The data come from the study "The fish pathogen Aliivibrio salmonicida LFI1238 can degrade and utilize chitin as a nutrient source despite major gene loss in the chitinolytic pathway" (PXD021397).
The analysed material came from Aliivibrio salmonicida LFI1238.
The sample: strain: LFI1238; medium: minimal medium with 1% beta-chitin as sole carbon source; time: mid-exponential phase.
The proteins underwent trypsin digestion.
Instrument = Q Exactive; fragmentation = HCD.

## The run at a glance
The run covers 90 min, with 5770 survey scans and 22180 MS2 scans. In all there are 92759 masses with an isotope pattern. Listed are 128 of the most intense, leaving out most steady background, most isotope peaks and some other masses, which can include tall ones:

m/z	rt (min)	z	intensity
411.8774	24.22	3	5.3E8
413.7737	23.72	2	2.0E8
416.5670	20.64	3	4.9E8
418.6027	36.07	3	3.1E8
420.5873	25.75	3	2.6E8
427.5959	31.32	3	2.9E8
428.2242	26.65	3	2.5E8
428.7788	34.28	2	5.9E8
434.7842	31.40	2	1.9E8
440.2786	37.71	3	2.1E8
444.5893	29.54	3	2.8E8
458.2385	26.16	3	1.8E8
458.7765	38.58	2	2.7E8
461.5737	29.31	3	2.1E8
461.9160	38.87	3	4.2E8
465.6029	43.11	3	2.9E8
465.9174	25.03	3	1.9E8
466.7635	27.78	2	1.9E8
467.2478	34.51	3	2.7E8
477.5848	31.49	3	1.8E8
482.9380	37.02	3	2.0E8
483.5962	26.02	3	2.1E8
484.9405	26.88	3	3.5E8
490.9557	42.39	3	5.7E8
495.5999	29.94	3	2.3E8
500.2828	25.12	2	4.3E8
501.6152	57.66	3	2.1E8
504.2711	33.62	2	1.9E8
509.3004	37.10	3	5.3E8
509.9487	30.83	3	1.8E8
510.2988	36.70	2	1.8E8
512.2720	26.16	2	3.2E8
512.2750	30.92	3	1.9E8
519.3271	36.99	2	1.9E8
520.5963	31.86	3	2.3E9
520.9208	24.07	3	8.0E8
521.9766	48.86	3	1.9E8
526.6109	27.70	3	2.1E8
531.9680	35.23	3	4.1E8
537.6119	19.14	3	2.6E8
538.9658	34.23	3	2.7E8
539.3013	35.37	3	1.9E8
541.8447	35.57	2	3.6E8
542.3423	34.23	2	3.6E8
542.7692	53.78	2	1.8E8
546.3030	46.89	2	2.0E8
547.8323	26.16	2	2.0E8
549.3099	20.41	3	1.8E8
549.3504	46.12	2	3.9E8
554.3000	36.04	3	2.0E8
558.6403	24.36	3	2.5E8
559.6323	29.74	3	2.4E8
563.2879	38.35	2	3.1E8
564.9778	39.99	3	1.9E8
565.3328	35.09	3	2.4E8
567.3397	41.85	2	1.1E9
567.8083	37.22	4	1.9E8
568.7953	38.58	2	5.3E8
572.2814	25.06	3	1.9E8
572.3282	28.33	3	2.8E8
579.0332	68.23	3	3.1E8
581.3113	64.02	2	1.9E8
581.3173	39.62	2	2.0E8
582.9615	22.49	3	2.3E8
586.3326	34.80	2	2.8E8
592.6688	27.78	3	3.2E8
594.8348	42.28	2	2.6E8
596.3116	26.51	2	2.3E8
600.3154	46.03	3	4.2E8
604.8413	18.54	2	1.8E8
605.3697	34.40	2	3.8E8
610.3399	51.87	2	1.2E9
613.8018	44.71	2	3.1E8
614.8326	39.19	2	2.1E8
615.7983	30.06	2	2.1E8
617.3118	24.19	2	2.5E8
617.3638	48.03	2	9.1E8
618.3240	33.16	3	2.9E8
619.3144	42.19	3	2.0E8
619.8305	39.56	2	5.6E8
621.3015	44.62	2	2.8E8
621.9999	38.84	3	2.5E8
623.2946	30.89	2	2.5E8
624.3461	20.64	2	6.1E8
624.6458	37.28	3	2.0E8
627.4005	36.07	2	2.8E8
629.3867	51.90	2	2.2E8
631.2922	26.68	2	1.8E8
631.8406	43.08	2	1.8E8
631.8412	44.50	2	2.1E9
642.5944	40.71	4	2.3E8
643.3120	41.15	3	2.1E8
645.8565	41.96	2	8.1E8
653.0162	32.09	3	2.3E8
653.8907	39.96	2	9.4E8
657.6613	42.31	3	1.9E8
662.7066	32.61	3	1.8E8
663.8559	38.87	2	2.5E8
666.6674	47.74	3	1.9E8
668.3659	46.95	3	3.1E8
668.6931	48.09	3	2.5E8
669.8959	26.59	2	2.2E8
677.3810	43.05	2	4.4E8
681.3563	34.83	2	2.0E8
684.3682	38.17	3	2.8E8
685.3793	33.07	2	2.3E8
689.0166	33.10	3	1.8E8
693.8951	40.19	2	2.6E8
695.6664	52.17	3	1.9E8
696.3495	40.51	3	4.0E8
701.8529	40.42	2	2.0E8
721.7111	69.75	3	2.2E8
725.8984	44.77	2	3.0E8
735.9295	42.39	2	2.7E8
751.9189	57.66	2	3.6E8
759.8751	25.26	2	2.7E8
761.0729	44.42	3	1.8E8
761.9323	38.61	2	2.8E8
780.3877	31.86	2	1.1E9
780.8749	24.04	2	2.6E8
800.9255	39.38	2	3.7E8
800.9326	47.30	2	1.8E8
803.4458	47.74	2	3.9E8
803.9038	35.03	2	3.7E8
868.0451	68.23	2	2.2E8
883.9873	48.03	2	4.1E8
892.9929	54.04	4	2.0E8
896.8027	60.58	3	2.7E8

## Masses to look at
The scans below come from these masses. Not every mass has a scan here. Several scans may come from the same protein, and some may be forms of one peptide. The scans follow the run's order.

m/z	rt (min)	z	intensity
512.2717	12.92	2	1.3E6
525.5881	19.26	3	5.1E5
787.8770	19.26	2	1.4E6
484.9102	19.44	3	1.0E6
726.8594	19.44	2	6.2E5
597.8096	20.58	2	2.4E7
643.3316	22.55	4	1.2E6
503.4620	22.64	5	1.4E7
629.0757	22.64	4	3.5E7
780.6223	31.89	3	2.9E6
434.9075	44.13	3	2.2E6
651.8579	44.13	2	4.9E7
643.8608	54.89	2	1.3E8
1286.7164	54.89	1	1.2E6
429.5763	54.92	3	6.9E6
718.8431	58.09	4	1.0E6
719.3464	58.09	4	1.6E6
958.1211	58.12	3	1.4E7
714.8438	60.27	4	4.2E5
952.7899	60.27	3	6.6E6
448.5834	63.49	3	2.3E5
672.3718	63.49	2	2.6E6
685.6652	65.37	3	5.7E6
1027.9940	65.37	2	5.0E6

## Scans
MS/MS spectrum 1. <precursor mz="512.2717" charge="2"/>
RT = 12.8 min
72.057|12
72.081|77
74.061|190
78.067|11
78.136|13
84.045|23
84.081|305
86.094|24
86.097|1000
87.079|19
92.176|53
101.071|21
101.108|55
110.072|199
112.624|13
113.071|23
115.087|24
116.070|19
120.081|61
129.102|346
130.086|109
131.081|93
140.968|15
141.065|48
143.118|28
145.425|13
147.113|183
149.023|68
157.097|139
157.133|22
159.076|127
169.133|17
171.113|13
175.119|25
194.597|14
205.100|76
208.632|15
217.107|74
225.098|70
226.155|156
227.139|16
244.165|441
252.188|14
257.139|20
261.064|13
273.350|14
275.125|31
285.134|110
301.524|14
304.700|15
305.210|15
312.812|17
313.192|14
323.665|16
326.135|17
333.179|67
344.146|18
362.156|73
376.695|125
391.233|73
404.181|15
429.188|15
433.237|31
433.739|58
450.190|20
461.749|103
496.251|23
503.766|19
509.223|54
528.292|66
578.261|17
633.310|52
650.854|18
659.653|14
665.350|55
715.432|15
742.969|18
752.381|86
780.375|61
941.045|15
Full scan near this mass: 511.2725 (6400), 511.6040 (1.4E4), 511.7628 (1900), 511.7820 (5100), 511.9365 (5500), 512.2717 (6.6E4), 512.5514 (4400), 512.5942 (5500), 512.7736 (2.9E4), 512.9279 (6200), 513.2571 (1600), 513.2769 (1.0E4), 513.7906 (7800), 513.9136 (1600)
Possible sequences: {"TGISHHFPK": "very high"}
Ions assigned: a(1) 74.061; imm. K-17 84.081; imm. L/I 86.097; imm. K 101.108; imm. H 110.072; imm. F 120.081; y(1)-18 129.102; y(1)-17 130.086; a(2) 131.081; b(2)-18 141.065; int. GI-28 143.118; y(1) 147.113; b(2) 159.076; int. GI 171.113; int. SH 225.098; y(2)-18 226.155; y(2)-17 227.139; y(2) 244.165; int. HF-28 257.139; int. HH 275.125; int. HF 285.134; y(5)(2+) 333.179; int. SHH-18 344.146; int. SHH 362.156; y(6)(2+) 376.695; y(3) 391.233; y(7)(2+) 433.237; y(8)(2+) 461.749; b(5) 496.251; int. SHHF 509.223; y(4) 528.292; b(6) 633.310; y(5) 665.350; y(6) 752.381; b(7) 780.375

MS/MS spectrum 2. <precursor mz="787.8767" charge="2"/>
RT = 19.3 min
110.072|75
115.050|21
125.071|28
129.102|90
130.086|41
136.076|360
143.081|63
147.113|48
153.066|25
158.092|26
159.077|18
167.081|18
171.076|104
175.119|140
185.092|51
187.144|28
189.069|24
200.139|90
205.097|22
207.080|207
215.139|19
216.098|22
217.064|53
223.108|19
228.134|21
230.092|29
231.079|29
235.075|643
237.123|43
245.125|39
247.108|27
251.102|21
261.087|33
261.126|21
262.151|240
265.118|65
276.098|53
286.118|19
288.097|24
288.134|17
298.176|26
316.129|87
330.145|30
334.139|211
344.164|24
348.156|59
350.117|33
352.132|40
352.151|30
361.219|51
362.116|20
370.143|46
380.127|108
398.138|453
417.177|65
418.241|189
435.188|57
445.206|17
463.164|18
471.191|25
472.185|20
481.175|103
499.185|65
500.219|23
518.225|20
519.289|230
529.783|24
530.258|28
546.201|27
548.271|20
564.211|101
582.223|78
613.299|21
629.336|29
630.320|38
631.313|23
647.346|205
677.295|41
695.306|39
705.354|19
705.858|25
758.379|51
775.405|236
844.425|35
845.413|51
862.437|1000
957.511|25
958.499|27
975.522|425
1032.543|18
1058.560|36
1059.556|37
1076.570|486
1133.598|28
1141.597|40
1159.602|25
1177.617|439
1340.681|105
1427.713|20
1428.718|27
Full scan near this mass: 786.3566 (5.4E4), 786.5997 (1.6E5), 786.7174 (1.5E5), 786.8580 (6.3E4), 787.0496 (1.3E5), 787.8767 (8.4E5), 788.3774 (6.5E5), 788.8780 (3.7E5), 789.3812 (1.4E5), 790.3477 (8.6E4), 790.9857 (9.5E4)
Possible sequences: {"M[+15.9949]SYTTLSQQTGVSR": "very high"}
Ions assigned: imm. Y 136.076; y(1)-17 158.092; int. TG 159.077; b(2)-64 171.076; y(1) 175.119; int. TL-28 187.144; a(2) 207.080; int. TL 215.139; int. SQ 216.098; b(2)-18 217.064; int. SY-28 223.108; b(2) 235.075; int. YT-28 237.123; y(2)-17 245.125; int. YT-18 247.108; int. SY 251.102; y(2) 262.151; int. YT 265.118; b(3)-64 334.139; int. SYT 352.151; y(3) 361.219; a(3) 370.143; b(3)-18 380.127; b(3) 398.138; y(4) 418.241; b(4)-64 435.188; int. SQQT 445.206; a(4) 471.191; b(4)-18 481.175; b(4) 499.185; y(5) 519.289; y(10)-18(2+) 529.783; b(5)-18 582.223; y(6)-18 629.336; y(6)-17 630.320; y(6) 647.346; b(6)-18 695.306; y(13)-18(2+) 705.354; y(13)-18(2+)+i 705.858; y(7)-17 758.379; y(7) 775.405; y(8)-18 844.425; y(8)-17 845.413; y(8) 862.437; y(9)-18 957.511; y(9)-17 958.499; y(9) 975.522; y(10)-18 1058.560; y(10)-18+i 1059.556; y(10) 1076.570; y(11)-18 1159.602; y(11) 1177.617; y(12) 1340.681; y(13) 1427.713; y(13)+i 1428.718

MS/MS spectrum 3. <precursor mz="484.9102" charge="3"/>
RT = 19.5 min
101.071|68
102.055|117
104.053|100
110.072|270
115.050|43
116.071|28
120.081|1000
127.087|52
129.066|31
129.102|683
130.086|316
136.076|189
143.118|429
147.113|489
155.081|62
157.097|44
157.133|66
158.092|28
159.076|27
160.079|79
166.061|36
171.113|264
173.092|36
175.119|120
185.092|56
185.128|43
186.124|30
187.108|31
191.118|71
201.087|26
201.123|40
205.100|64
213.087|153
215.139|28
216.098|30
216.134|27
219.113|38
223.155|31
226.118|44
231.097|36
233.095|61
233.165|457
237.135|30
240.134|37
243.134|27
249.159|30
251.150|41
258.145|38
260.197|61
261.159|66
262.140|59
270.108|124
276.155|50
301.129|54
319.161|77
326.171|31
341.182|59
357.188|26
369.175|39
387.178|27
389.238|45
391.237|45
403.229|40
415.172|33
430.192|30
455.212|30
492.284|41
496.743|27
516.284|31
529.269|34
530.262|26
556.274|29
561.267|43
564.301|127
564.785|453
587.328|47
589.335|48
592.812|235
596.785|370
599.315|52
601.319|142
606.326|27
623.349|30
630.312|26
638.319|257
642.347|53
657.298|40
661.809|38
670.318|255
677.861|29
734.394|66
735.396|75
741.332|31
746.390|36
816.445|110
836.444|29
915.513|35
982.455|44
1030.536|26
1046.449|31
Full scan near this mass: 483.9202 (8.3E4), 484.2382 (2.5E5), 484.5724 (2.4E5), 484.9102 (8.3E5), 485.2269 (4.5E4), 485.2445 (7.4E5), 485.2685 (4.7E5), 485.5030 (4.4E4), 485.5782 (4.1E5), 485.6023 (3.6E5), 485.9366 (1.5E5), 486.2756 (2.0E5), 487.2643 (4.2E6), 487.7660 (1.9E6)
Possible sequences: {"LFAERLEM[+15.9949]QGDK": "very high"}
Ions assigned: imm. Q 101.071; imm. E 102.055; imm. M 104.053; imm. F 120.081; y(1)-18 129.102; y(1)-17 130.086; y(1) 147.113; a(2) 233.165; b(2) 261.159; y(2) 262.140; y(3) 319.161; int. AER 357.188; y(4)-17 430.192; y(8)(2+) 496.743; y(9)-64(2+) 529.269; y(9)(2+) 561.267; y(10)-64(2+) 564.785; y(10)(2+) 596.785; y(11)-64(2+) 638.319; y(11)-17(2+) 661.809; y(11)(2+) 670.318

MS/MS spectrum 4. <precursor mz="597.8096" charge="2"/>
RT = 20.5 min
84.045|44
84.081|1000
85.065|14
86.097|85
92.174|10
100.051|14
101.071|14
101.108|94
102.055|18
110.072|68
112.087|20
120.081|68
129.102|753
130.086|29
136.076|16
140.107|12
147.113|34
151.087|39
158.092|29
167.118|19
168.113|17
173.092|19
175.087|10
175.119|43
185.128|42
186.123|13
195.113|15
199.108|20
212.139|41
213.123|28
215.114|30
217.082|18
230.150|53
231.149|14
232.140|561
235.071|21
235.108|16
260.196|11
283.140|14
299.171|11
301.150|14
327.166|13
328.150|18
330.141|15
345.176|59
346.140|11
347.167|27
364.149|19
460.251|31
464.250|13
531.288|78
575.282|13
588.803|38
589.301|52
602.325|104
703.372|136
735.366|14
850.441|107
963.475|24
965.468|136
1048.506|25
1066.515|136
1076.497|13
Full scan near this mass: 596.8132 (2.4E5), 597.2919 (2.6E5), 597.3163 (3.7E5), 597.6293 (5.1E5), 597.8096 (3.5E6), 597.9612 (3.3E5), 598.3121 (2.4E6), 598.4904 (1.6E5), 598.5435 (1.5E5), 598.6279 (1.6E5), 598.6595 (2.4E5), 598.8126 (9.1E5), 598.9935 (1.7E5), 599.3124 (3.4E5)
Possible sequences: {"KTDFTAALDGR": "very high"}
Ions assigned: imm. K-17 84.081; imm. L/I 86.097; a(1) 101.108; imm. R-17 112.087; imm. F 120.081; y(1)-17 158.092; int. TA 173.092; y(1) 175.119; int. AL 185.128; b(2)-18 212.139; b(2)-17 213.123; y(2)-17 215.114; int. TD 217.082; b(2) 230.150; y(2) 232.140; b(3)-18 327.166; b(3)-17 328.150; y(3)-17 330.141; b(3) 345.176; int. TDF-18 346.140; y(3) 347.167; int. TDF 364.149; y(4) 460.251; y(5) 531.288; b(5)-18 575.282; precursor-18(2+) 588.803; precursor-17(2+) 589.301; y(6) 602.325; y(7) 703.372; b(7) 735.366; y(8) 850.441; b(9) 963.475; y(9) 965.468; y(10)-18 1048.506; y(10) 1066.515

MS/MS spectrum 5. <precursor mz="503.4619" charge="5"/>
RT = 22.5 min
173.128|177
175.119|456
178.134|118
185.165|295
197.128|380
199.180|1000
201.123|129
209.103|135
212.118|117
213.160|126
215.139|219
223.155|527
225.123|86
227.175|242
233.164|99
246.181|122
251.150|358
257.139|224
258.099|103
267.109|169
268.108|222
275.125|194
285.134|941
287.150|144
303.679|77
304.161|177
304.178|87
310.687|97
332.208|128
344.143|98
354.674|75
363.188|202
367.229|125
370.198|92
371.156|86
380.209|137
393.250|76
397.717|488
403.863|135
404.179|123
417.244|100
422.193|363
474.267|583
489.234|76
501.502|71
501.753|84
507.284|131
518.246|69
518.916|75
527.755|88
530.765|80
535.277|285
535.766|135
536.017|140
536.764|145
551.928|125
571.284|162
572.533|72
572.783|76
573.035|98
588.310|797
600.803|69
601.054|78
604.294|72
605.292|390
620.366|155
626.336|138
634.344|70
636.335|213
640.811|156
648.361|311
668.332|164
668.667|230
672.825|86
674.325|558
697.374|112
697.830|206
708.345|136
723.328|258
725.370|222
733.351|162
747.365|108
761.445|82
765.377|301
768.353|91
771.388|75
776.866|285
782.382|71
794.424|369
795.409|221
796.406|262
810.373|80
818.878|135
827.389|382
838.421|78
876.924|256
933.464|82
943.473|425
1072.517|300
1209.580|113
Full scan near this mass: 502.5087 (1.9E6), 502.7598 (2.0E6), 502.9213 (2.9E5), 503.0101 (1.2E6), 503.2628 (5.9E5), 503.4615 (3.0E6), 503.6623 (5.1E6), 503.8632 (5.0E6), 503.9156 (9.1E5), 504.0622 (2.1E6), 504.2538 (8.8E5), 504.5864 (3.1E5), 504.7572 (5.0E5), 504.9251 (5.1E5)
Possible sequences: {"LLFHHIVTSANAHEFAHNGIER": "very high"}
Ions assigned: int. VT-28 173.128; y(1) 175.119; int. IV-28 185.165; a(2) 199.180; int. VT 201.123; int. AH 209.103; int. IV 213.160; int. HI-28 223.155; b(2) 227.175; int. HI 251.150; int. FH-28 257.139; int. HE 267.109; int. HH 275.125; int. FH 285.134; y(2) 304.161; y(6)-17(2+) 354.674; y(6)(2+) 363.188; y(10)(3+) 403.863; y(3) 417.244; int. FHH 422.193; y(4) 474.267; y(13)(3+) 489.234; y(14)(3+) 518.246; y(9)-18(2+) 527.755; int. LFHH 535.277; y(9)(2+) 536.764; y(15)(3+) 551.928; y(5)-17 571.284; y(5) 588.310; y(10)(2+) 605.292; a(5) 620.366; y(11)(2+) 640.811; b(5) 648.361; y(18)(3+) 668.332; y(18)(3+)+i 668.667; y(12)(2+) 697.830; y(6)-17 708.345; y(6) 725.370; y(13)(2+) 733.351; b(6) 761.445; y(14)-17(2+) 768.353; y(14)(2+) 776.866; y(7) 796.406; y(15)-17(2+) 818.878; y(15)(2+) 827.389; y(16)(2+) 876.924; y(17)(2+) 933.464; y(8) 943.473; y(9) 1072.517; y(10) 1209.580
Likely interfering peptide: TKPDSIELDDVPAASHVGR/4 at m/z 502.51, with y(6) 626.336; y(7) 697.374; b(7) 771.388; y(8) 794.424

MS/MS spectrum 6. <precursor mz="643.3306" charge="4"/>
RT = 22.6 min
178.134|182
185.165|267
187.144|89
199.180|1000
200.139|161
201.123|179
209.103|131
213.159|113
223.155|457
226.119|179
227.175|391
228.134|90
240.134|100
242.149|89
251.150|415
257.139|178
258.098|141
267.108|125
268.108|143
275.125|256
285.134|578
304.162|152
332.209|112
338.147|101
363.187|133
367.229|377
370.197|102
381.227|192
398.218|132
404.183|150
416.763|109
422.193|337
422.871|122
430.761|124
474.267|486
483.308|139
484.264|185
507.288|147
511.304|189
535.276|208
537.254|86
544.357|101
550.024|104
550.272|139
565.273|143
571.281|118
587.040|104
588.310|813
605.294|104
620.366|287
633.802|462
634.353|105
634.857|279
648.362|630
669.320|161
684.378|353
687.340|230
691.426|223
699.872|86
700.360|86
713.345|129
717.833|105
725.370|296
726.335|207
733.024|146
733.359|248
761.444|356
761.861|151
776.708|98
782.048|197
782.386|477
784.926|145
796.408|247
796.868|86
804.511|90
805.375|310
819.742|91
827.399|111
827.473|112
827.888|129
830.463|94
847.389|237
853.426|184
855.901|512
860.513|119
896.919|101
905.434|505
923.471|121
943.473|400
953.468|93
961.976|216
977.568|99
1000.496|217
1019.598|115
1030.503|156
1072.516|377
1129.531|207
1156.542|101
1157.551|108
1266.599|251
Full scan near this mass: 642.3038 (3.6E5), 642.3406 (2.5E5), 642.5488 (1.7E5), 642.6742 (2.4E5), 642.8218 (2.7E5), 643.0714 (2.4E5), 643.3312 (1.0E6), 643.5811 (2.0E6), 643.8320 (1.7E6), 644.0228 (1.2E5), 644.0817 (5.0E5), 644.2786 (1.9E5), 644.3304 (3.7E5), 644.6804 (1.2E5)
Possible sequences: not identified

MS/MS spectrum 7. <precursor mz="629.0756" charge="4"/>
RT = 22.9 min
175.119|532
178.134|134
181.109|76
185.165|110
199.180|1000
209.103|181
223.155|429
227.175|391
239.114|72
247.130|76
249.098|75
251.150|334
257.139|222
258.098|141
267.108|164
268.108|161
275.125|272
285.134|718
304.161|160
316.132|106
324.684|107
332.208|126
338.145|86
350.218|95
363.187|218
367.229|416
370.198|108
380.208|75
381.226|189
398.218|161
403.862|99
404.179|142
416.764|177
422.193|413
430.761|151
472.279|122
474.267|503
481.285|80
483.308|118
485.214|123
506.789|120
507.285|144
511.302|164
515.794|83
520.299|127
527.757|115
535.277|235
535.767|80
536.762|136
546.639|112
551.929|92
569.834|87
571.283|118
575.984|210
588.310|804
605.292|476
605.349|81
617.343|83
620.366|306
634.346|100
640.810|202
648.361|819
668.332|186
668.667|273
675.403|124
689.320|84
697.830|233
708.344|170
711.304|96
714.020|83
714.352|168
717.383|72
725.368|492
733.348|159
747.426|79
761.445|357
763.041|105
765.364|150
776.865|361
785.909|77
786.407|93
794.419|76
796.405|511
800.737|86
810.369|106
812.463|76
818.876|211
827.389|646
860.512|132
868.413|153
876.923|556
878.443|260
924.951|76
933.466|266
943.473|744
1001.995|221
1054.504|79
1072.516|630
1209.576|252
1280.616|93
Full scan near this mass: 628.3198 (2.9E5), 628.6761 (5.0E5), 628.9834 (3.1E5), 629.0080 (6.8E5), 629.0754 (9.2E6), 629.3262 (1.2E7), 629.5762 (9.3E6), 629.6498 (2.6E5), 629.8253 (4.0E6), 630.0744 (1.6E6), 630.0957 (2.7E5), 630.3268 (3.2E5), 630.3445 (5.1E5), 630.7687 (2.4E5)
The same neutral mass as scan 5, at another charge and at about the same time. The peaks in common include that scan's y(12)(2+), y(13)(2+), y(14)(2+), y(15)(2+), y(15)(3+), y(16)(2+), y(17)(2+) and y(18)(3+).
Possible sequences: {"LLFHHIVTSANAHEFAHNGIER": "very high"}
Ions assigned: y(1) 175.119; int. AH-28 181.109; a(2) 199.180; int. AH 209.103; int. HI-28 223.155; b(2) 227.175; int. HE-28 239.114; int. HH-28 247.130; int. HE-18 249.098; int. HI 251.150; int. FH-28 257.139; int. HE 267.108; int. HH 275.125; int. FH 285.134; y(2) 304.161; b(5)(2+) 324.684; int. AHE 338.145; int. HIV 350.218; y(6)(2+) 363.187; b(6)(2+) 381.226; int. LFH 398.218; y(10)(3+) 403.862; int. FHH 422.193; b(7)(2+) 430.761; b(8)-18(2+) 472.279; y(4) 474.267; b(8)(2+) 481.285; a(4) 483.308; int. AHEF 485.214; b(4) 511.302; b(9)-18(2+) 515.794; y(9)-18(2+) 527.757; int. LFHH 535.277; y(19)(4+) 535.767; y(9)(2+) 536.762; y(15)(3+) 551.929; y(5)-17 571.283; y(5) 588.310; y(10)(2+) 605.292; b(11)(2+) 617.343; a(5) 620.366; y(11)(2+) 640.810; b(5) 648.361; y(18)(3+) 668.332; y(18)(3+)+i 668.667; y(12)-17(2+) 689.320; y(12)(2+) 697.830; y(6)-17 708.344; y(19)(3+) 714.020; y(19)(3+)+i 714.352; y(6) 725.368; y(13)(2+) 733.348; b(6) 761.445; y(20)(3+) 763.041; y(14)(2+) 776.865; b(14)(2+) 785.909; b(14)(2+)+i 786.407; y(7) 796.405; y(21)(3+) 800.737; y(15)-17(2+) 818.876; y(15)(2+) 827.389; b(7) 860.512; y(16)-17(2+) 868.413; y(16)(2+) 876.923; y(17)-17(2+) 924.951; y(17)(2+) 933.466; y(8) 943.473; y(18)(2+) 1001.995; y(9)-18 1054.504; y(9) 1072.516; y(10) 1209.576; y(11) 1280.616

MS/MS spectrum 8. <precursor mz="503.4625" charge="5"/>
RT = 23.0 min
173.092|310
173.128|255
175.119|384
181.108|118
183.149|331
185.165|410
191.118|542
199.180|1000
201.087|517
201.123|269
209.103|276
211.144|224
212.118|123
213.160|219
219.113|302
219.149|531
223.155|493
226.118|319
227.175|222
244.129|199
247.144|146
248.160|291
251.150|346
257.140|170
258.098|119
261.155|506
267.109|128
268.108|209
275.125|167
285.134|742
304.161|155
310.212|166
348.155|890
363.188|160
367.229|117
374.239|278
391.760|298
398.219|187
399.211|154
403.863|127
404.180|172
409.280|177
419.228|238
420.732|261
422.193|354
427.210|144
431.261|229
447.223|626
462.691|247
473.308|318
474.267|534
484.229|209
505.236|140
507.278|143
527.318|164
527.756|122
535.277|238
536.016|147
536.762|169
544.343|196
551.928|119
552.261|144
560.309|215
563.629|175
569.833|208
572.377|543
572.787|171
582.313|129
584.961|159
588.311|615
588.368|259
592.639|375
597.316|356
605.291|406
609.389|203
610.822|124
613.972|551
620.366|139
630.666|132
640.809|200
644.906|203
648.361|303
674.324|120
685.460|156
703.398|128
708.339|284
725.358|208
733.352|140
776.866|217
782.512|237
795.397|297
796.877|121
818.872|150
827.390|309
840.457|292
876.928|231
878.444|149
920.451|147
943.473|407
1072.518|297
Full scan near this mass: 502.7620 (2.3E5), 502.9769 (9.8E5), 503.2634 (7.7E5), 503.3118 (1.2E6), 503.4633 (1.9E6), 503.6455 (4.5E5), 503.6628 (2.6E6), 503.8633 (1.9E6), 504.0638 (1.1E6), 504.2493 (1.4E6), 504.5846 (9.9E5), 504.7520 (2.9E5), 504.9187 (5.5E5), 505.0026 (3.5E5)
The same neutral mass as scan 7, in a different charge state and at about the same time. The peaks in common include that scan's y(10)(2+), y(10)(3+), y(11)(2+), y(13)(2+), y(14)(2+), y(15)(2+), y(15)(3+) and y(16)(2+).
Possible sequences: {"LLFHHIVTSANAHEFAHNGIER": "very high"}
Ions assigned: y(1) 175.119; a(2) 199.180; b(2) 227.175; y(2) 304.161; int. EFA 348.155; y(6)(2+) 363.188; b(3) 374.239; int. LFH 398.219; y(10)(3+) 403.863; int. FHH 422.193; y(4) 474.267; y(9)-18(2+) 527.756; int. LFHH 535.277; y(9)(2+) 536.762; y(15)(3+) 551.928; y(15)(3+)+i 552.261; y(5) 588.311; y(10)(2+) 605.291; a(5) 620.366; y(11)(2+) 640.809; b(5) 648.361; y(6)-17 708.339; y(13)(2+) 733.352; y(14)(2+) 776.866; y(15)-17(2+) 818.872; y(15)(2+) 827.390; y(16)(2+) 876.928; y(8) 943.473; y(9) 1072.518
Likely interfering peptide: AFAHGLKPIVVINK/3 at m/z 502.98, with b(2) 219.113; y(2) 261.155; b(4) 427.210; y(4) 473.308; b(5) 484.229; y(5) 572.377; b(6) 597.316; y(6) 685.460; y(7) 782.512

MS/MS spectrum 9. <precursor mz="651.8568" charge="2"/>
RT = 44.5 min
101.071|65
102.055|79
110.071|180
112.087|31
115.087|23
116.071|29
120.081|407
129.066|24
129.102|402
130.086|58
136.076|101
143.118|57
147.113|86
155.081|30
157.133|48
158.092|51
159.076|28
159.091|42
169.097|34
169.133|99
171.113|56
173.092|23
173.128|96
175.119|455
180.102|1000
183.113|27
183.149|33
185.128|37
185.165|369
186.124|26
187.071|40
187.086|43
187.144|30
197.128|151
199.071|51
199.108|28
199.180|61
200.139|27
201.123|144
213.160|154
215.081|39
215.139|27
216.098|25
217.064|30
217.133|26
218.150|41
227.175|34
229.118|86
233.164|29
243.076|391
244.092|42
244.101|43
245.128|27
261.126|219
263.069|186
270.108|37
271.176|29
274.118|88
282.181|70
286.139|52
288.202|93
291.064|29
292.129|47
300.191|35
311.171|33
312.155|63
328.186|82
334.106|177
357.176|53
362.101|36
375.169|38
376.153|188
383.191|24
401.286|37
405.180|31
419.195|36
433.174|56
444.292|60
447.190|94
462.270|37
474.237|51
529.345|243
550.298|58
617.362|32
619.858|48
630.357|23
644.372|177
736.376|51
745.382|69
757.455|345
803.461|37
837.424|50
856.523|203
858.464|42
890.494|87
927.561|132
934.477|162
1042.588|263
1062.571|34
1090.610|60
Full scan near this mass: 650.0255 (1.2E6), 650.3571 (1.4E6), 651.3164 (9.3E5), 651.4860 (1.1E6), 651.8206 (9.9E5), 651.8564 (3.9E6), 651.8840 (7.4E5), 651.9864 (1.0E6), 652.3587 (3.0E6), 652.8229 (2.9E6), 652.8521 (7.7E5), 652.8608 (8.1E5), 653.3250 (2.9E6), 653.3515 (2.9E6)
Possible sequences: {"IM[+15.9949]DAVIDQLLR": "very high"}
Ions assigned: imm. Q 101.071; imm. R-17 112.087; y(1)-17 158.092; y(1) 175.119; b(2)-64 197.128; b(2) 261.126; y(2)-17 271.176; int. DAV 286.139; y(2) 288.202; b(3)-64 312.155; int. VID 328.186; int. M[+15.9949]DA 334.106; int. IDQ 357.176; b(3) 376.153; b(4)-64 383.191; y(3) 401.286; a(4) 419.195; int. M[+15.9949]DAV 433.174; b(4) 447.190; y(4) 529.345; precursor-64(2+) 619.858; y(5) 644.372; y(6) 757.455; y(7) 856.523; y(8) 927.561; y(9) 1042.588
Likely interfering peptide: VISISSVVETIR/2 at m/z 651.88, with b(2) 213.160; b(3) 300.191; y(5) 617.362; y(7) 803.461; y(8) 890.494; y(10) 1090.610

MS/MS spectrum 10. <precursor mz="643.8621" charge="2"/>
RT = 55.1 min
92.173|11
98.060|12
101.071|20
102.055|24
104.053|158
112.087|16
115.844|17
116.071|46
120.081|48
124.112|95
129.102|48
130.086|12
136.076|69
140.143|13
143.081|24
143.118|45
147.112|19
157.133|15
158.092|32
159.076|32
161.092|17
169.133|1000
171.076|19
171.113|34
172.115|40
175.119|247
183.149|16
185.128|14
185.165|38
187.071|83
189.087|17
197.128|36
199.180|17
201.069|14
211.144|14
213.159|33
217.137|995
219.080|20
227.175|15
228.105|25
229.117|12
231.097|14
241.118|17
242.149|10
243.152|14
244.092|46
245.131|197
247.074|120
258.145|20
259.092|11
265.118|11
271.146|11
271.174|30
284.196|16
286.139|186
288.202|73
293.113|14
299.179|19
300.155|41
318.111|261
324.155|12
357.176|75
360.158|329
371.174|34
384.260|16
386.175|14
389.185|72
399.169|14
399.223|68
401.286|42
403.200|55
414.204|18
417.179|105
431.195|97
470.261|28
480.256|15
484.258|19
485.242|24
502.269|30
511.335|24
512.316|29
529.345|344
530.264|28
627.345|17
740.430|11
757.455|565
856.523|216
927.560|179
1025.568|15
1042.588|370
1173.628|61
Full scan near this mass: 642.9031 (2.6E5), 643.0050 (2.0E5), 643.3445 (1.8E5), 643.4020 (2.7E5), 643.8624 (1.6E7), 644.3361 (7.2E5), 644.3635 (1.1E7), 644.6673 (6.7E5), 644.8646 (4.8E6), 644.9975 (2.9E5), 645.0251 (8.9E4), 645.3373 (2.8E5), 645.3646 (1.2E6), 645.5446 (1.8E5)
Compared with scan 9, this peptide measures about 15.99 Da lighter. Shared peaks include that scan's y(1), y(2), y(3), y(4), y(6), y(7), y(8) and y(9). Shifted by that mass: that scan's b(2) to 245.131, b(3) to 360.158, b(4) to 431.195.
Possible sequences: {"IMDAVIDQLLR": "very high"}
Ions assigned: imm. Q 101.071; imm. M 104.053; imm. R-17 112.087; int. AV-28 143.118; y(1)-17 158.092; int. DA-28 159.076; int. AV 171.113; y(1) 175.119; int. VI-28 185.165; int. DA 187.071; int. LL-28 199.180; int. VI 213.159; a(2) 217.137; int. MD-28 219.080; int. LL 227.175; int. ID 229.117; int. QL 242.149; int. DQ 244.092; b(2) 245.131; int. MD 247.074; y(2)-17 271.174; int. AVI 284.196; int. DAV 286.139; y(2) 288.202; int. MDA 318.111; int. IDQ 357.176; b(3) 360.158; y(3)-17 384.260; int. DAVI 399.223; y(3) 401.286; a(4) 403.200; int. MDAV 417.179; b(4) 431.195; int. IDQL 470.261; a(5) 502.269; y(4)-18 511.335; y(4)-17 512.316; y(4) 529.345; b(5) 530.264; y(5)-17 627.345; y(6)-17 740.430; y(6) 757.455; y(7) 856.523; y(8) 927.560; y(9)-17 1025.568; y(9) 1042.588; y(10) 1173.628

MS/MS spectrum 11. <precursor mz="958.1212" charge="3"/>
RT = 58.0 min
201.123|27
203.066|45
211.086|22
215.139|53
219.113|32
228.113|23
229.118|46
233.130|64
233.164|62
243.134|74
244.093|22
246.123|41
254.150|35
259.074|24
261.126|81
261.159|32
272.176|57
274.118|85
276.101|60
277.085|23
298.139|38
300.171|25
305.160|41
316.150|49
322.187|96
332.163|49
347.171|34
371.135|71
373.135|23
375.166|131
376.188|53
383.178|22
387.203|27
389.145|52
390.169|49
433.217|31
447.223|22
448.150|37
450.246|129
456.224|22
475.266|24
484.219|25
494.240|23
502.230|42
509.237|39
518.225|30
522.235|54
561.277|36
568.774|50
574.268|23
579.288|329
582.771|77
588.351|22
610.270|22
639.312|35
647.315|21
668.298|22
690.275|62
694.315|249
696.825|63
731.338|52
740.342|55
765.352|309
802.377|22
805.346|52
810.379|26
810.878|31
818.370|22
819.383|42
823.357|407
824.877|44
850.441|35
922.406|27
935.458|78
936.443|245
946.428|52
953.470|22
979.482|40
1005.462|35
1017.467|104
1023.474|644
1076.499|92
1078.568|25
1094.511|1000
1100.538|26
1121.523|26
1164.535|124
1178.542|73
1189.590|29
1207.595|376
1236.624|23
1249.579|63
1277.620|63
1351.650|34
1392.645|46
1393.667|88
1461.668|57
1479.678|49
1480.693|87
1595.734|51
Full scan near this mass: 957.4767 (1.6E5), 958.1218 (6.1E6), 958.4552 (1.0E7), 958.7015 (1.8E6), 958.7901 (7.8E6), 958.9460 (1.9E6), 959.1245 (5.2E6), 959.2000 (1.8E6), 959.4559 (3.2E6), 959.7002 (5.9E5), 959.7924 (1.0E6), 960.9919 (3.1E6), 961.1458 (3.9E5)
Possible sequences: {"LEM[+15.9949]QGDKQAFIDSWIASLEDEQFR": "very high"}
Ions assigned: int. SL 201.123; int. DS 203.066; a(2) 215.139; int. AF 219.113; int. ID 229.118; int. FI-28 233.164; b(2) 243.134; int. SW-28 246.123; int. EM[+15.9949]-18 259.074; int. FI 261.159; int. WI-28 272.176; int. SW 274.118; int. M[+15.9949]Q 276.101; int. EM[+15.9949] 277.085; int. IDS-18 298.139; int. WI 300.171; y(2)-17 305.160; int. IDS 316.150; y(2) 322.187; int. QAF 347.171; int. DSW-18 371.135; int. DEQ 373.135; int. FID 376.188; int. SWI 387.203; int. DSW 389.145; b(3) 390.169; y(3)-17 433.217; int. AFID 447.223; int. M[+15.9949]QGD 448.150; y(3) 450.246; int. KQAF 475.266; int. IDSW 502.230; b(9)(2+) 509.237; b(4) 518.225; y(4)-18 561.277; y(4) 579.288; b(10)(2+) 582.771; b(11)(2+) 639.312; b(6) 690.275; y(5) 694.315; b(12)(2+) 696.825; b(13)-18(2+) 731.338; b(13)(2+) 740.342; y(6)-18 805.346; b(7) 818.370; y(6) 823.357; y(7) 936.443; b(8) 946.428; b(9)-64 953.470; y(8)-18 1005.462; b(9) 1017.467; y(8) 1023.474; y(9)-18 1076.499; y(9) 1094.511; b(10)-64 1100.538; b(10) 1164.535; y(10)-18 1189.590; y(10) 1207.595; b(11) 1277.620; b(12) 1392.645; y(11) 1393.667; b(13)-18 1461.668; b(13) 1479.678; y(12) 1480.693; y(13) 1595.734
Likely interfering peptide: AVFTFDSAVEGLEAAYAR/2 at m/z 958.97, with y(8) 850.441; y(9) 979.482; y(12) 1236.624; y(13) 1351.650

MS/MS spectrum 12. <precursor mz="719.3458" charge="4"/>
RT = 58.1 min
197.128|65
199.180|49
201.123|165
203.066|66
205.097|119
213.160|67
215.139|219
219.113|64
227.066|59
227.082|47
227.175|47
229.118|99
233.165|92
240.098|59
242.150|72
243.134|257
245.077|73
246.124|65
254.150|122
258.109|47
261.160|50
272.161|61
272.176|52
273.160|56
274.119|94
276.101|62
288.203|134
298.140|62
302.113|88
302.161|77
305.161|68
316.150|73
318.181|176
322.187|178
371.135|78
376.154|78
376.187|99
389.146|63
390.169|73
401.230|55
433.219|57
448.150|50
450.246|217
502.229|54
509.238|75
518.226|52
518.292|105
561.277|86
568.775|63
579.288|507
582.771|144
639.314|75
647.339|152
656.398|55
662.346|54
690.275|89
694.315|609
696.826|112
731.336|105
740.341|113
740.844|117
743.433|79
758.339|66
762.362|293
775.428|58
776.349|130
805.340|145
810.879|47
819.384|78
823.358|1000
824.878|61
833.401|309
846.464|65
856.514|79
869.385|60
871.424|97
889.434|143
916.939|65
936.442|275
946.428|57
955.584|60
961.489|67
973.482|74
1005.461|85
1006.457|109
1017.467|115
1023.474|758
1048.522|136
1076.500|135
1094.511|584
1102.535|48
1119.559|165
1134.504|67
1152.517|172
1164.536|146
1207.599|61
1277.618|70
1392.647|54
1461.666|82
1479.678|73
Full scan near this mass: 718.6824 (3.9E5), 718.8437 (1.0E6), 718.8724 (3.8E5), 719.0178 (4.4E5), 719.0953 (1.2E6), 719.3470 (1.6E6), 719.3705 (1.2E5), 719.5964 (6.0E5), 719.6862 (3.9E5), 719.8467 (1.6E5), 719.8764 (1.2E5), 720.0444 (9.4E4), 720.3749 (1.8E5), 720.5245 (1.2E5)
Possible sequences: {"LEM[+15.9949]QGDKQAFIDSWIASLEDEQFR via the M+2 peak": "very high"}
Ions assigned: int. SL 201.123; int. DS 203.066; a(2) 215.139; int. AF 219.113; int. ED-18 227.066; int. ID 229.118; int. FI-28 233.165; int. EQ-18 240.098; b(2) 243.134; int. ED 245.077; int. SW-28 246.124; int. IAS-18 254.150; int. EQ 258.109; int. FI 261.160; int. IAS 272.161; int. SW 274.119; int. M[+15.9949]Q 276.101; int. IDS-18 298.140; y(2)-17 305.161; int. IDS 316.150; y(2) 322.187; int. DSW-18 371.135; int. FID 376.187; int. DSW 389.146; b(3) 390.169; y(3)-17 433.219; int. M[+15.9949]QGD 448.150; y(3) 450.246; int. IDSW 502.229; b(9)(2+) 509.238; b(4) 518.226; y(4)-18 561.277; y(4) 579.288; b(10)(2+) 582.771; b(11)(2+) 639.314; b(6) 690.275; y(5) 694.315; b(12)(2+) 696.826; b(13)-18(2+) 731.336; b(13)(2+) 740.341; b(13)(2+)+i 740.844; y(6)-18 805.340; y(6) 823.358; y(7) 936.442; b(8) 946.428; y(8)-18 1005.461; y(8)-17 1006.457; b(9) 1017.467; y(8) 1023.474; y(9)-18 1076.500; y(9) 1094.511; b(10) 1164.536; y(10) 1207.599; b(11) 1277.618; b(12) 1392.647; b(13)-18 1461.666; b(13) 1479.678

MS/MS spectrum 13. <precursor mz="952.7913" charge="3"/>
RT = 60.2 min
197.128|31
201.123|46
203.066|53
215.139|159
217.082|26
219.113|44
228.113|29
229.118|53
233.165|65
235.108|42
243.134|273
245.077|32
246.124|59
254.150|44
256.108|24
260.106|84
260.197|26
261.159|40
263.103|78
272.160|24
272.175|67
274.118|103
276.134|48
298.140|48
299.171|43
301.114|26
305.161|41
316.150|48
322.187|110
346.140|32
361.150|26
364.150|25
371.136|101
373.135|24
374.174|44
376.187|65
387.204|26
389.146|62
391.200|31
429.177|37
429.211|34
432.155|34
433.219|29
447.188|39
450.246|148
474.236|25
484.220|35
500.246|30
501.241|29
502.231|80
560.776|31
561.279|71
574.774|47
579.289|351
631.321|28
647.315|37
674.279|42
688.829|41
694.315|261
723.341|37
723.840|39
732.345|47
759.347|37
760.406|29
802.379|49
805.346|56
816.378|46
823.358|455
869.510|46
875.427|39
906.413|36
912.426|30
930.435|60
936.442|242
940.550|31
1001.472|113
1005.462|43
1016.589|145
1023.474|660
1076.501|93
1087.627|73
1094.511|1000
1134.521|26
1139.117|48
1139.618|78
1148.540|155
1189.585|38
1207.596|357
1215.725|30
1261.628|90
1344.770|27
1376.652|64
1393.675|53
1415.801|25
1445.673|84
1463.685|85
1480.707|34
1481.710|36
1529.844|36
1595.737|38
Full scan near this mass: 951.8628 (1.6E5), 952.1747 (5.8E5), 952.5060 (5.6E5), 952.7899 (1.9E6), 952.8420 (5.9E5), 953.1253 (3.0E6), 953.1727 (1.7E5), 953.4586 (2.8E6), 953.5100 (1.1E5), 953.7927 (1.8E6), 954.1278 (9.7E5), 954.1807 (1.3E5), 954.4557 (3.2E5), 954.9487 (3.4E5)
Compared with scan 11, this peptide measures about 15.99 Da lighter. Recurring here: that scan's y(6), y(7), y(8), y(9), y(10), y(11), y(12) and y(13). Shifted by that mass: scan 11's b(3) to 374.174, b(4) to 502.231, b(6) to 674.279, b(7) to 802.379, b(8) to 930.435.
Possible sequences: {"LEMQGDKQAFIDSWIASLEDEQFR": "very high"}
Ions assigned: int. SL 201.123; int. DS 203.066; a(2) 215.139; int. ED-28 217.082; int. AF 219.113; int. ID 229.118; int. FI-28 233.165; b(2) 243.134; int. ED 245.077; int. SW-28 246.124; int. IAS-18 254.150; int. SW-18 256.108; int. MQ 260.106; int. FI 261.159; int. IAS 272.160; int. SW 274.118; int. QF 276.134; int. IDS-18 298.140; int. QGD 301.114; y(2)-17 305.161; int. IDS 316.150; y(2) 322.187; int. EMQ-18 371.136; int. DEQ 373.135; b(3) 374.174; int. FID 376.187; int. SWI 387.204; int. EMQ 389.146; int. QGDK 429.211; int. MQGD 432.155; y(3)-17 433.219; y(3) 450.246; a(4) 474.236; b(4)-18 484.220; b(9)(2+) 501.241; b(4) 502.231; y(4)-18 561.279; b(10)(2+) 574.774; y(4) 579.289; b(11)(2+) 631.321; b(6) 674.279; b(12)(2+) 688.829; y(5) 694.315; b(13)-18(2+) 723.341; b(13)-18(2+)+i 723.840; b(13)(2+) 732.345; b(7) 802.379; y(6)-18 805.346; b(14)-18(2+) 816.378; y(6) 823.358; b(8)-18 912.426; b(8) 930.435; y(7) 936.442; b(9) 1001.472; y(8)-18 1005.462; y(8) 1023.474; y(9)-18 1076.501; y(9) 1094.511; b(10) 1148.540; y(10)-18 1189.585; y(10) 1207.596; b(11) 1261.628; b(12) 1376.652; y(11) 1393.675; b(13)-18 1445.673; b(13) 1463.685; y(12) 1480.707; y(12)+i 1481.710; y(13) 1595.737

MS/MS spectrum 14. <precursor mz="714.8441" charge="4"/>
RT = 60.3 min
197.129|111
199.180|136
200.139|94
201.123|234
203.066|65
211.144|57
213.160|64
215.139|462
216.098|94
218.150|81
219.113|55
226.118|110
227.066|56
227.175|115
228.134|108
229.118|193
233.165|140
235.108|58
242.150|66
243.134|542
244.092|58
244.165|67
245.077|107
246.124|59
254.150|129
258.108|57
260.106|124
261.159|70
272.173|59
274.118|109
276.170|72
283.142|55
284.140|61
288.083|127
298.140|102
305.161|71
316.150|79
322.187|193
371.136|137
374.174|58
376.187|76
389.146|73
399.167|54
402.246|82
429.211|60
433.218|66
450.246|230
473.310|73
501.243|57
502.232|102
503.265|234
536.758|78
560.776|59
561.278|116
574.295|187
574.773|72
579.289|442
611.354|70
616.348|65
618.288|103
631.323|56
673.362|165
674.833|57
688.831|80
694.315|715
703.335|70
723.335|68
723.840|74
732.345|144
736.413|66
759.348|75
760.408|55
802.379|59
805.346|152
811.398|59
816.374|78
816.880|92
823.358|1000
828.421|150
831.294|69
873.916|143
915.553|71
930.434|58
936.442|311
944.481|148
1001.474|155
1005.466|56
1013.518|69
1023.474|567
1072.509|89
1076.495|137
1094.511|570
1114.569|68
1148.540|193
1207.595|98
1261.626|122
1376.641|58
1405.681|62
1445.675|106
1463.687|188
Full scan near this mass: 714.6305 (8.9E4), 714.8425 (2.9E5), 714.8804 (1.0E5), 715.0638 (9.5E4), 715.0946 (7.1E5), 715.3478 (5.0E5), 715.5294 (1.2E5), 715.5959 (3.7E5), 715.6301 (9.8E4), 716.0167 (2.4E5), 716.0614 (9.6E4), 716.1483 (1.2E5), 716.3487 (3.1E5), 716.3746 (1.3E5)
Same neutral mass as scan 13, at another charge and at about the same time. Shared peaks include that scan's y(3), y(4), y(5), y(6), y(7), y(8), y(9) and y(10).
Possible sequences: {"LEMQGDKQAFIDSWIASLEDEQFR": "very high"}
Ions assigned: int. SL 201.123; int. DS 203.066; a(2) 215.139; int. AF 219.113; int. ED-18 227.066; int. ID 229.118; int. FI-28 233.165; b(2) 243.134; int. ED 245.077; int. SW-28 246.124; int. EQ 258.108; int. MQ 260.106; int. FI 261.159; int. SW 274.118; int. IDS-18 298.140; y(2)-17 305.161; int. IDS 316.150; y(2) 322.187; int. EMQ-18 371.136; b(3) 374.174; int. FID 376.187; int. EMQ 389.146; int. QGDK 429.211; y(3)-17 433.218; y(3) 450.246; b(9)(2+) 501.243; b(4) 502.232; y(4)-18 561.278; b(10)(2+) 574.773; y(4) 579.289; b(12)(2+) 688.831; y(5) 694.315; b(13)-18(2+) 723.335; b(13)-18(2+)+i 723.840; b(13)(2+) 732.345; b(7) 802.379; y(6)-18 805.346; b(14)-18(2+) 816.374; b(14)-18(2+)+i 816.880; y(6) 823.358; b(8) 930.434; y(7) 936.442; b(9) 1001.474; y(8)-18 1005.466; y(8) 1023.474; y(9)-18 1076.495; y(9) 1094.511; b(10) 1148.540; y(10) 1207.595; b(11) 1261.626; b(12) 1376.641; b(13)-18 1445.675; b(13) 1463.687

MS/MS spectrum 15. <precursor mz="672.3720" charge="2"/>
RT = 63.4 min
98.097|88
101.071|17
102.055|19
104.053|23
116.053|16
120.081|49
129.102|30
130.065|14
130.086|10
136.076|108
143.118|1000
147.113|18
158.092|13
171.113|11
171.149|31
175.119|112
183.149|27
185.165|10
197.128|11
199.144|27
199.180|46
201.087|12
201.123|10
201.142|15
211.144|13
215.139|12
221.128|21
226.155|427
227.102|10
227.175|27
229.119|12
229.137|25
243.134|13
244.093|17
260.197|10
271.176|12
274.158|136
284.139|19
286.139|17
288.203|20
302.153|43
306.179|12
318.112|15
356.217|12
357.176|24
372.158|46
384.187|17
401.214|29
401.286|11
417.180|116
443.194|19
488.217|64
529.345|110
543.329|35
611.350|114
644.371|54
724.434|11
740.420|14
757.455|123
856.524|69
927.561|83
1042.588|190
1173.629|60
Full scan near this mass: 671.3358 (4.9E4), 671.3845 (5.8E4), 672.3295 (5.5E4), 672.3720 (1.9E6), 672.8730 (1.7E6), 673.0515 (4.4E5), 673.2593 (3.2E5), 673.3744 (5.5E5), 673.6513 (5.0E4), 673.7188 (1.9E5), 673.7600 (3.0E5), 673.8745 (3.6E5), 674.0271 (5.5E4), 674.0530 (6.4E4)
Compared with scan 10, the neutral mass is about 57.02 Da heavier. The peaks in common include scan 10's y(2), y(3), y(4), y(6), y(7), y(8), y(9) and y(10). Moved by the same mass: scan 10's b(2) to 302.153, b(3) to 417.180, b(4) to 488.217.
Possible sequences: {"[+57.0215]-IMDAVIDQLLR": "high"}
Ions assigned: imm. Q 101.071; imm. M 104.053; a(1) 143.118; y(1)-17 158.092; b(1) 171.113; y(1) 175.119; int. LL-28 199.180; int. ID-28 201.123; int. LL 227.175; int. ID 229.119; int. DQ 244.093; y(2)-17 271.176; a(2) 274.158; b(2)-18 284.139; int. DAV 286.139; y(2) 288.203; b(2) 302.153; int. MDA 318.112; int. IDQ 357.176; y(3) 401.286; b(3) 417.180; b(4) 488.217; y(4) 529.345; y(5) 644.371; y(6) 757.455; y(7) 856.524; y(8) 927.561; y(9) 1042.588; y(10) 1173.629

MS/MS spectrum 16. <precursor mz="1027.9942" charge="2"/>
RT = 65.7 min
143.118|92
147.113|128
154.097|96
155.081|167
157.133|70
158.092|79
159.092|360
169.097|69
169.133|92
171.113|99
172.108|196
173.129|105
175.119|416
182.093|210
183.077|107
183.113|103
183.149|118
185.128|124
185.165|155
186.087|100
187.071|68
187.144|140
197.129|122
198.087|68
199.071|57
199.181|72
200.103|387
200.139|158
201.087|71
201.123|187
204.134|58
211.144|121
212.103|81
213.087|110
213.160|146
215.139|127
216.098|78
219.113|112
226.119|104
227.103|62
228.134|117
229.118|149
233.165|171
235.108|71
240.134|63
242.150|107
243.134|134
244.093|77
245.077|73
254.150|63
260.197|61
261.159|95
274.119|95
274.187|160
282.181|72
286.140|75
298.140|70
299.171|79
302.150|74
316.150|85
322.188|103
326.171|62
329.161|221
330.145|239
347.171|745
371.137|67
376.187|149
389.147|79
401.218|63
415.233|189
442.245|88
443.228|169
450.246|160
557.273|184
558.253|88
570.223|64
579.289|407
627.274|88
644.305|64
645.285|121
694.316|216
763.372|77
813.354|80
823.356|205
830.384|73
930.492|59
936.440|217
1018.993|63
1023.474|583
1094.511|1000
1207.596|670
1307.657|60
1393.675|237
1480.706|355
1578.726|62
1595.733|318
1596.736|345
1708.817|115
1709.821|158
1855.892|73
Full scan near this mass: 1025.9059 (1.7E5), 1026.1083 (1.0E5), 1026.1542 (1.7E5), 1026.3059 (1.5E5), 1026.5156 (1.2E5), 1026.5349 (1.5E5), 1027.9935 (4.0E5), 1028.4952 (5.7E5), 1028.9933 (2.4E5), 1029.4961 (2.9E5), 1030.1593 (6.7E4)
Compared with scan 14, this peptide measures about 801.37 Da lighter. Recurring here: scan 14's y(3), y(4), y(5), y(6), y(7), y(8), y(9) and y(10). Moved by the same mass: that scan's b(9) to 200.103 (b(2) here), b(10) to 347.171 (b(3) here).
Possible sequences: {"QAFIDSWIASLEDEQFR": "very high"}
Ions assigned: int. IA-28 157.133; y(1)-17 158.092; imm. W 159.092; a(2) 172.108; int. SL-28 173.129; y(1) 175.119; b(2)-18 182.093; b(2)-17 183.077; int. SL-18 183.113; int. IA 185.128; b(2) 200.103; int. SL 201.123; int. LE-28 215.139; int. AF 219.113; int. ID 229.118; int. FI-28 233.165; int. LE 243.134; int. ED 245.077; int. FI 261.159; int. SW 274.119; int. IDS-18 298.140; int. IDS 316.150; y(2) 322.188; b(3)-18 329.161; b(3)-17 330.145; b(3) 347.171; int. DSW-18 371.137; int. FID 376.187; int. DSW 389.147; b(4)-18 442.245; b(4)-17 443.228; y(3) 450.246; b(5)-18 557.273; b(5)-17 558.253; y(4) 579.289; b(6)-18 644.305; b(6)-17 645.285; y(5) 694.316; y(6) 823.356; b(7)-18 830.384; y(7) 936.440; precursor-18(2+) 1018.993; y(8) 1023.474; y(9) 1094.511; y(10) 1207.596; y(11) 1393.675; y(12) 1480.706; y(13) 1595.733; y(13)+i 1596.736; y(14) 1708.817; y(14)+i 1709.821; y(15) 1855.892

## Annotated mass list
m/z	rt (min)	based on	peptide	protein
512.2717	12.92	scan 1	TGISHHFPK	luxT
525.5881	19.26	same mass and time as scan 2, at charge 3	M[+15.9949]SYTTLSQQTGVSR	luxT
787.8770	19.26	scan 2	M[+15.9949]SYTTLSQQTGVSR	luxT
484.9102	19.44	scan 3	LFAERLEM[+15.9949]QGDK	luxT
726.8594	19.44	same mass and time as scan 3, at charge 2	LFAERLEM[+15.9949]QGDK	luxT
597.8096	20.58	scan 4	KTDFTAALDGR	luxT
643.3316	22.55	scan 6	no label	-
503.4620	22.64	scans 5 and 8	LLFHHIVTSANAHEFAHNGIER	luxT
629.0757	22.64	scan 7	LLFHHIVTSANAHEFAHNGIER	luxT
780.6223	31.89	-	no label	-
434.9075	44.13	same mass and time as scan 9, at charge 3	IM[+15.9949]DAVIDQLLR	luxT
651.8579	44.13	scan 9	IM[+15.9949]DAVIDQLLR	luxT
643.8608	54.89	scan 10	IMDAVIDQLLR	luxT
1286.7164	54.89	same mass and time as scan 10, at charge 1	IMDAVIDQLLR	luxT
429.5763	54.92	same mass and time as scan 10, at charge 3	IMDAVIDQLLR	luxT
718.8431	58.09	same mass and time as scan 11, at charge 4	LEM[+15.9949]QGDKQAFIDSWIASLEDEQFR	luxT
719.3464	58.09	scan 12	LEM[+15.9949]QGDKQAFIDSWIASLEDEQFR via the M+2 peak	luxT
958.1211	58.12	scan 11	LEM[+15.9949]QGDKQAFIDSWIASLEDEQFR	luxT
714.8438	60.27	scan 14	LEMQGDKQAFIDSWIASLEDEQFR	luxT
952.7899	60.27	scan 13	LEMQGDKQAFIDSWIASLEDEQFR	luxT
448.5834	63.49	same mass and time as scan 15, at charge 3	[+57.0215]-IMDAVIDQLLR	luxT
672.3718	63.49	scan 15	[+57.0215]-IMDAVIDQLLR	luxT
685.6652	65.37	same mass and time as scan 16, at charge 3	QAFIDSWIASLEDEQFR	luxT
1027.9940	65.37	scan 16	QAFIDSWIASLEDEQFR	luxT

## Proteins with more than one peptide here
- Scans 1, 2, 3, 4, 5, 7, 8, 9, 10, 11, 12, 13, 14, 15 and 16: 8 peptides of HTH-type transcriptional regulator LuxT (luxT, B6ERN7). These scans cover residues 16-26, 32-65, 69-97 and 102-123 of its 153 residues.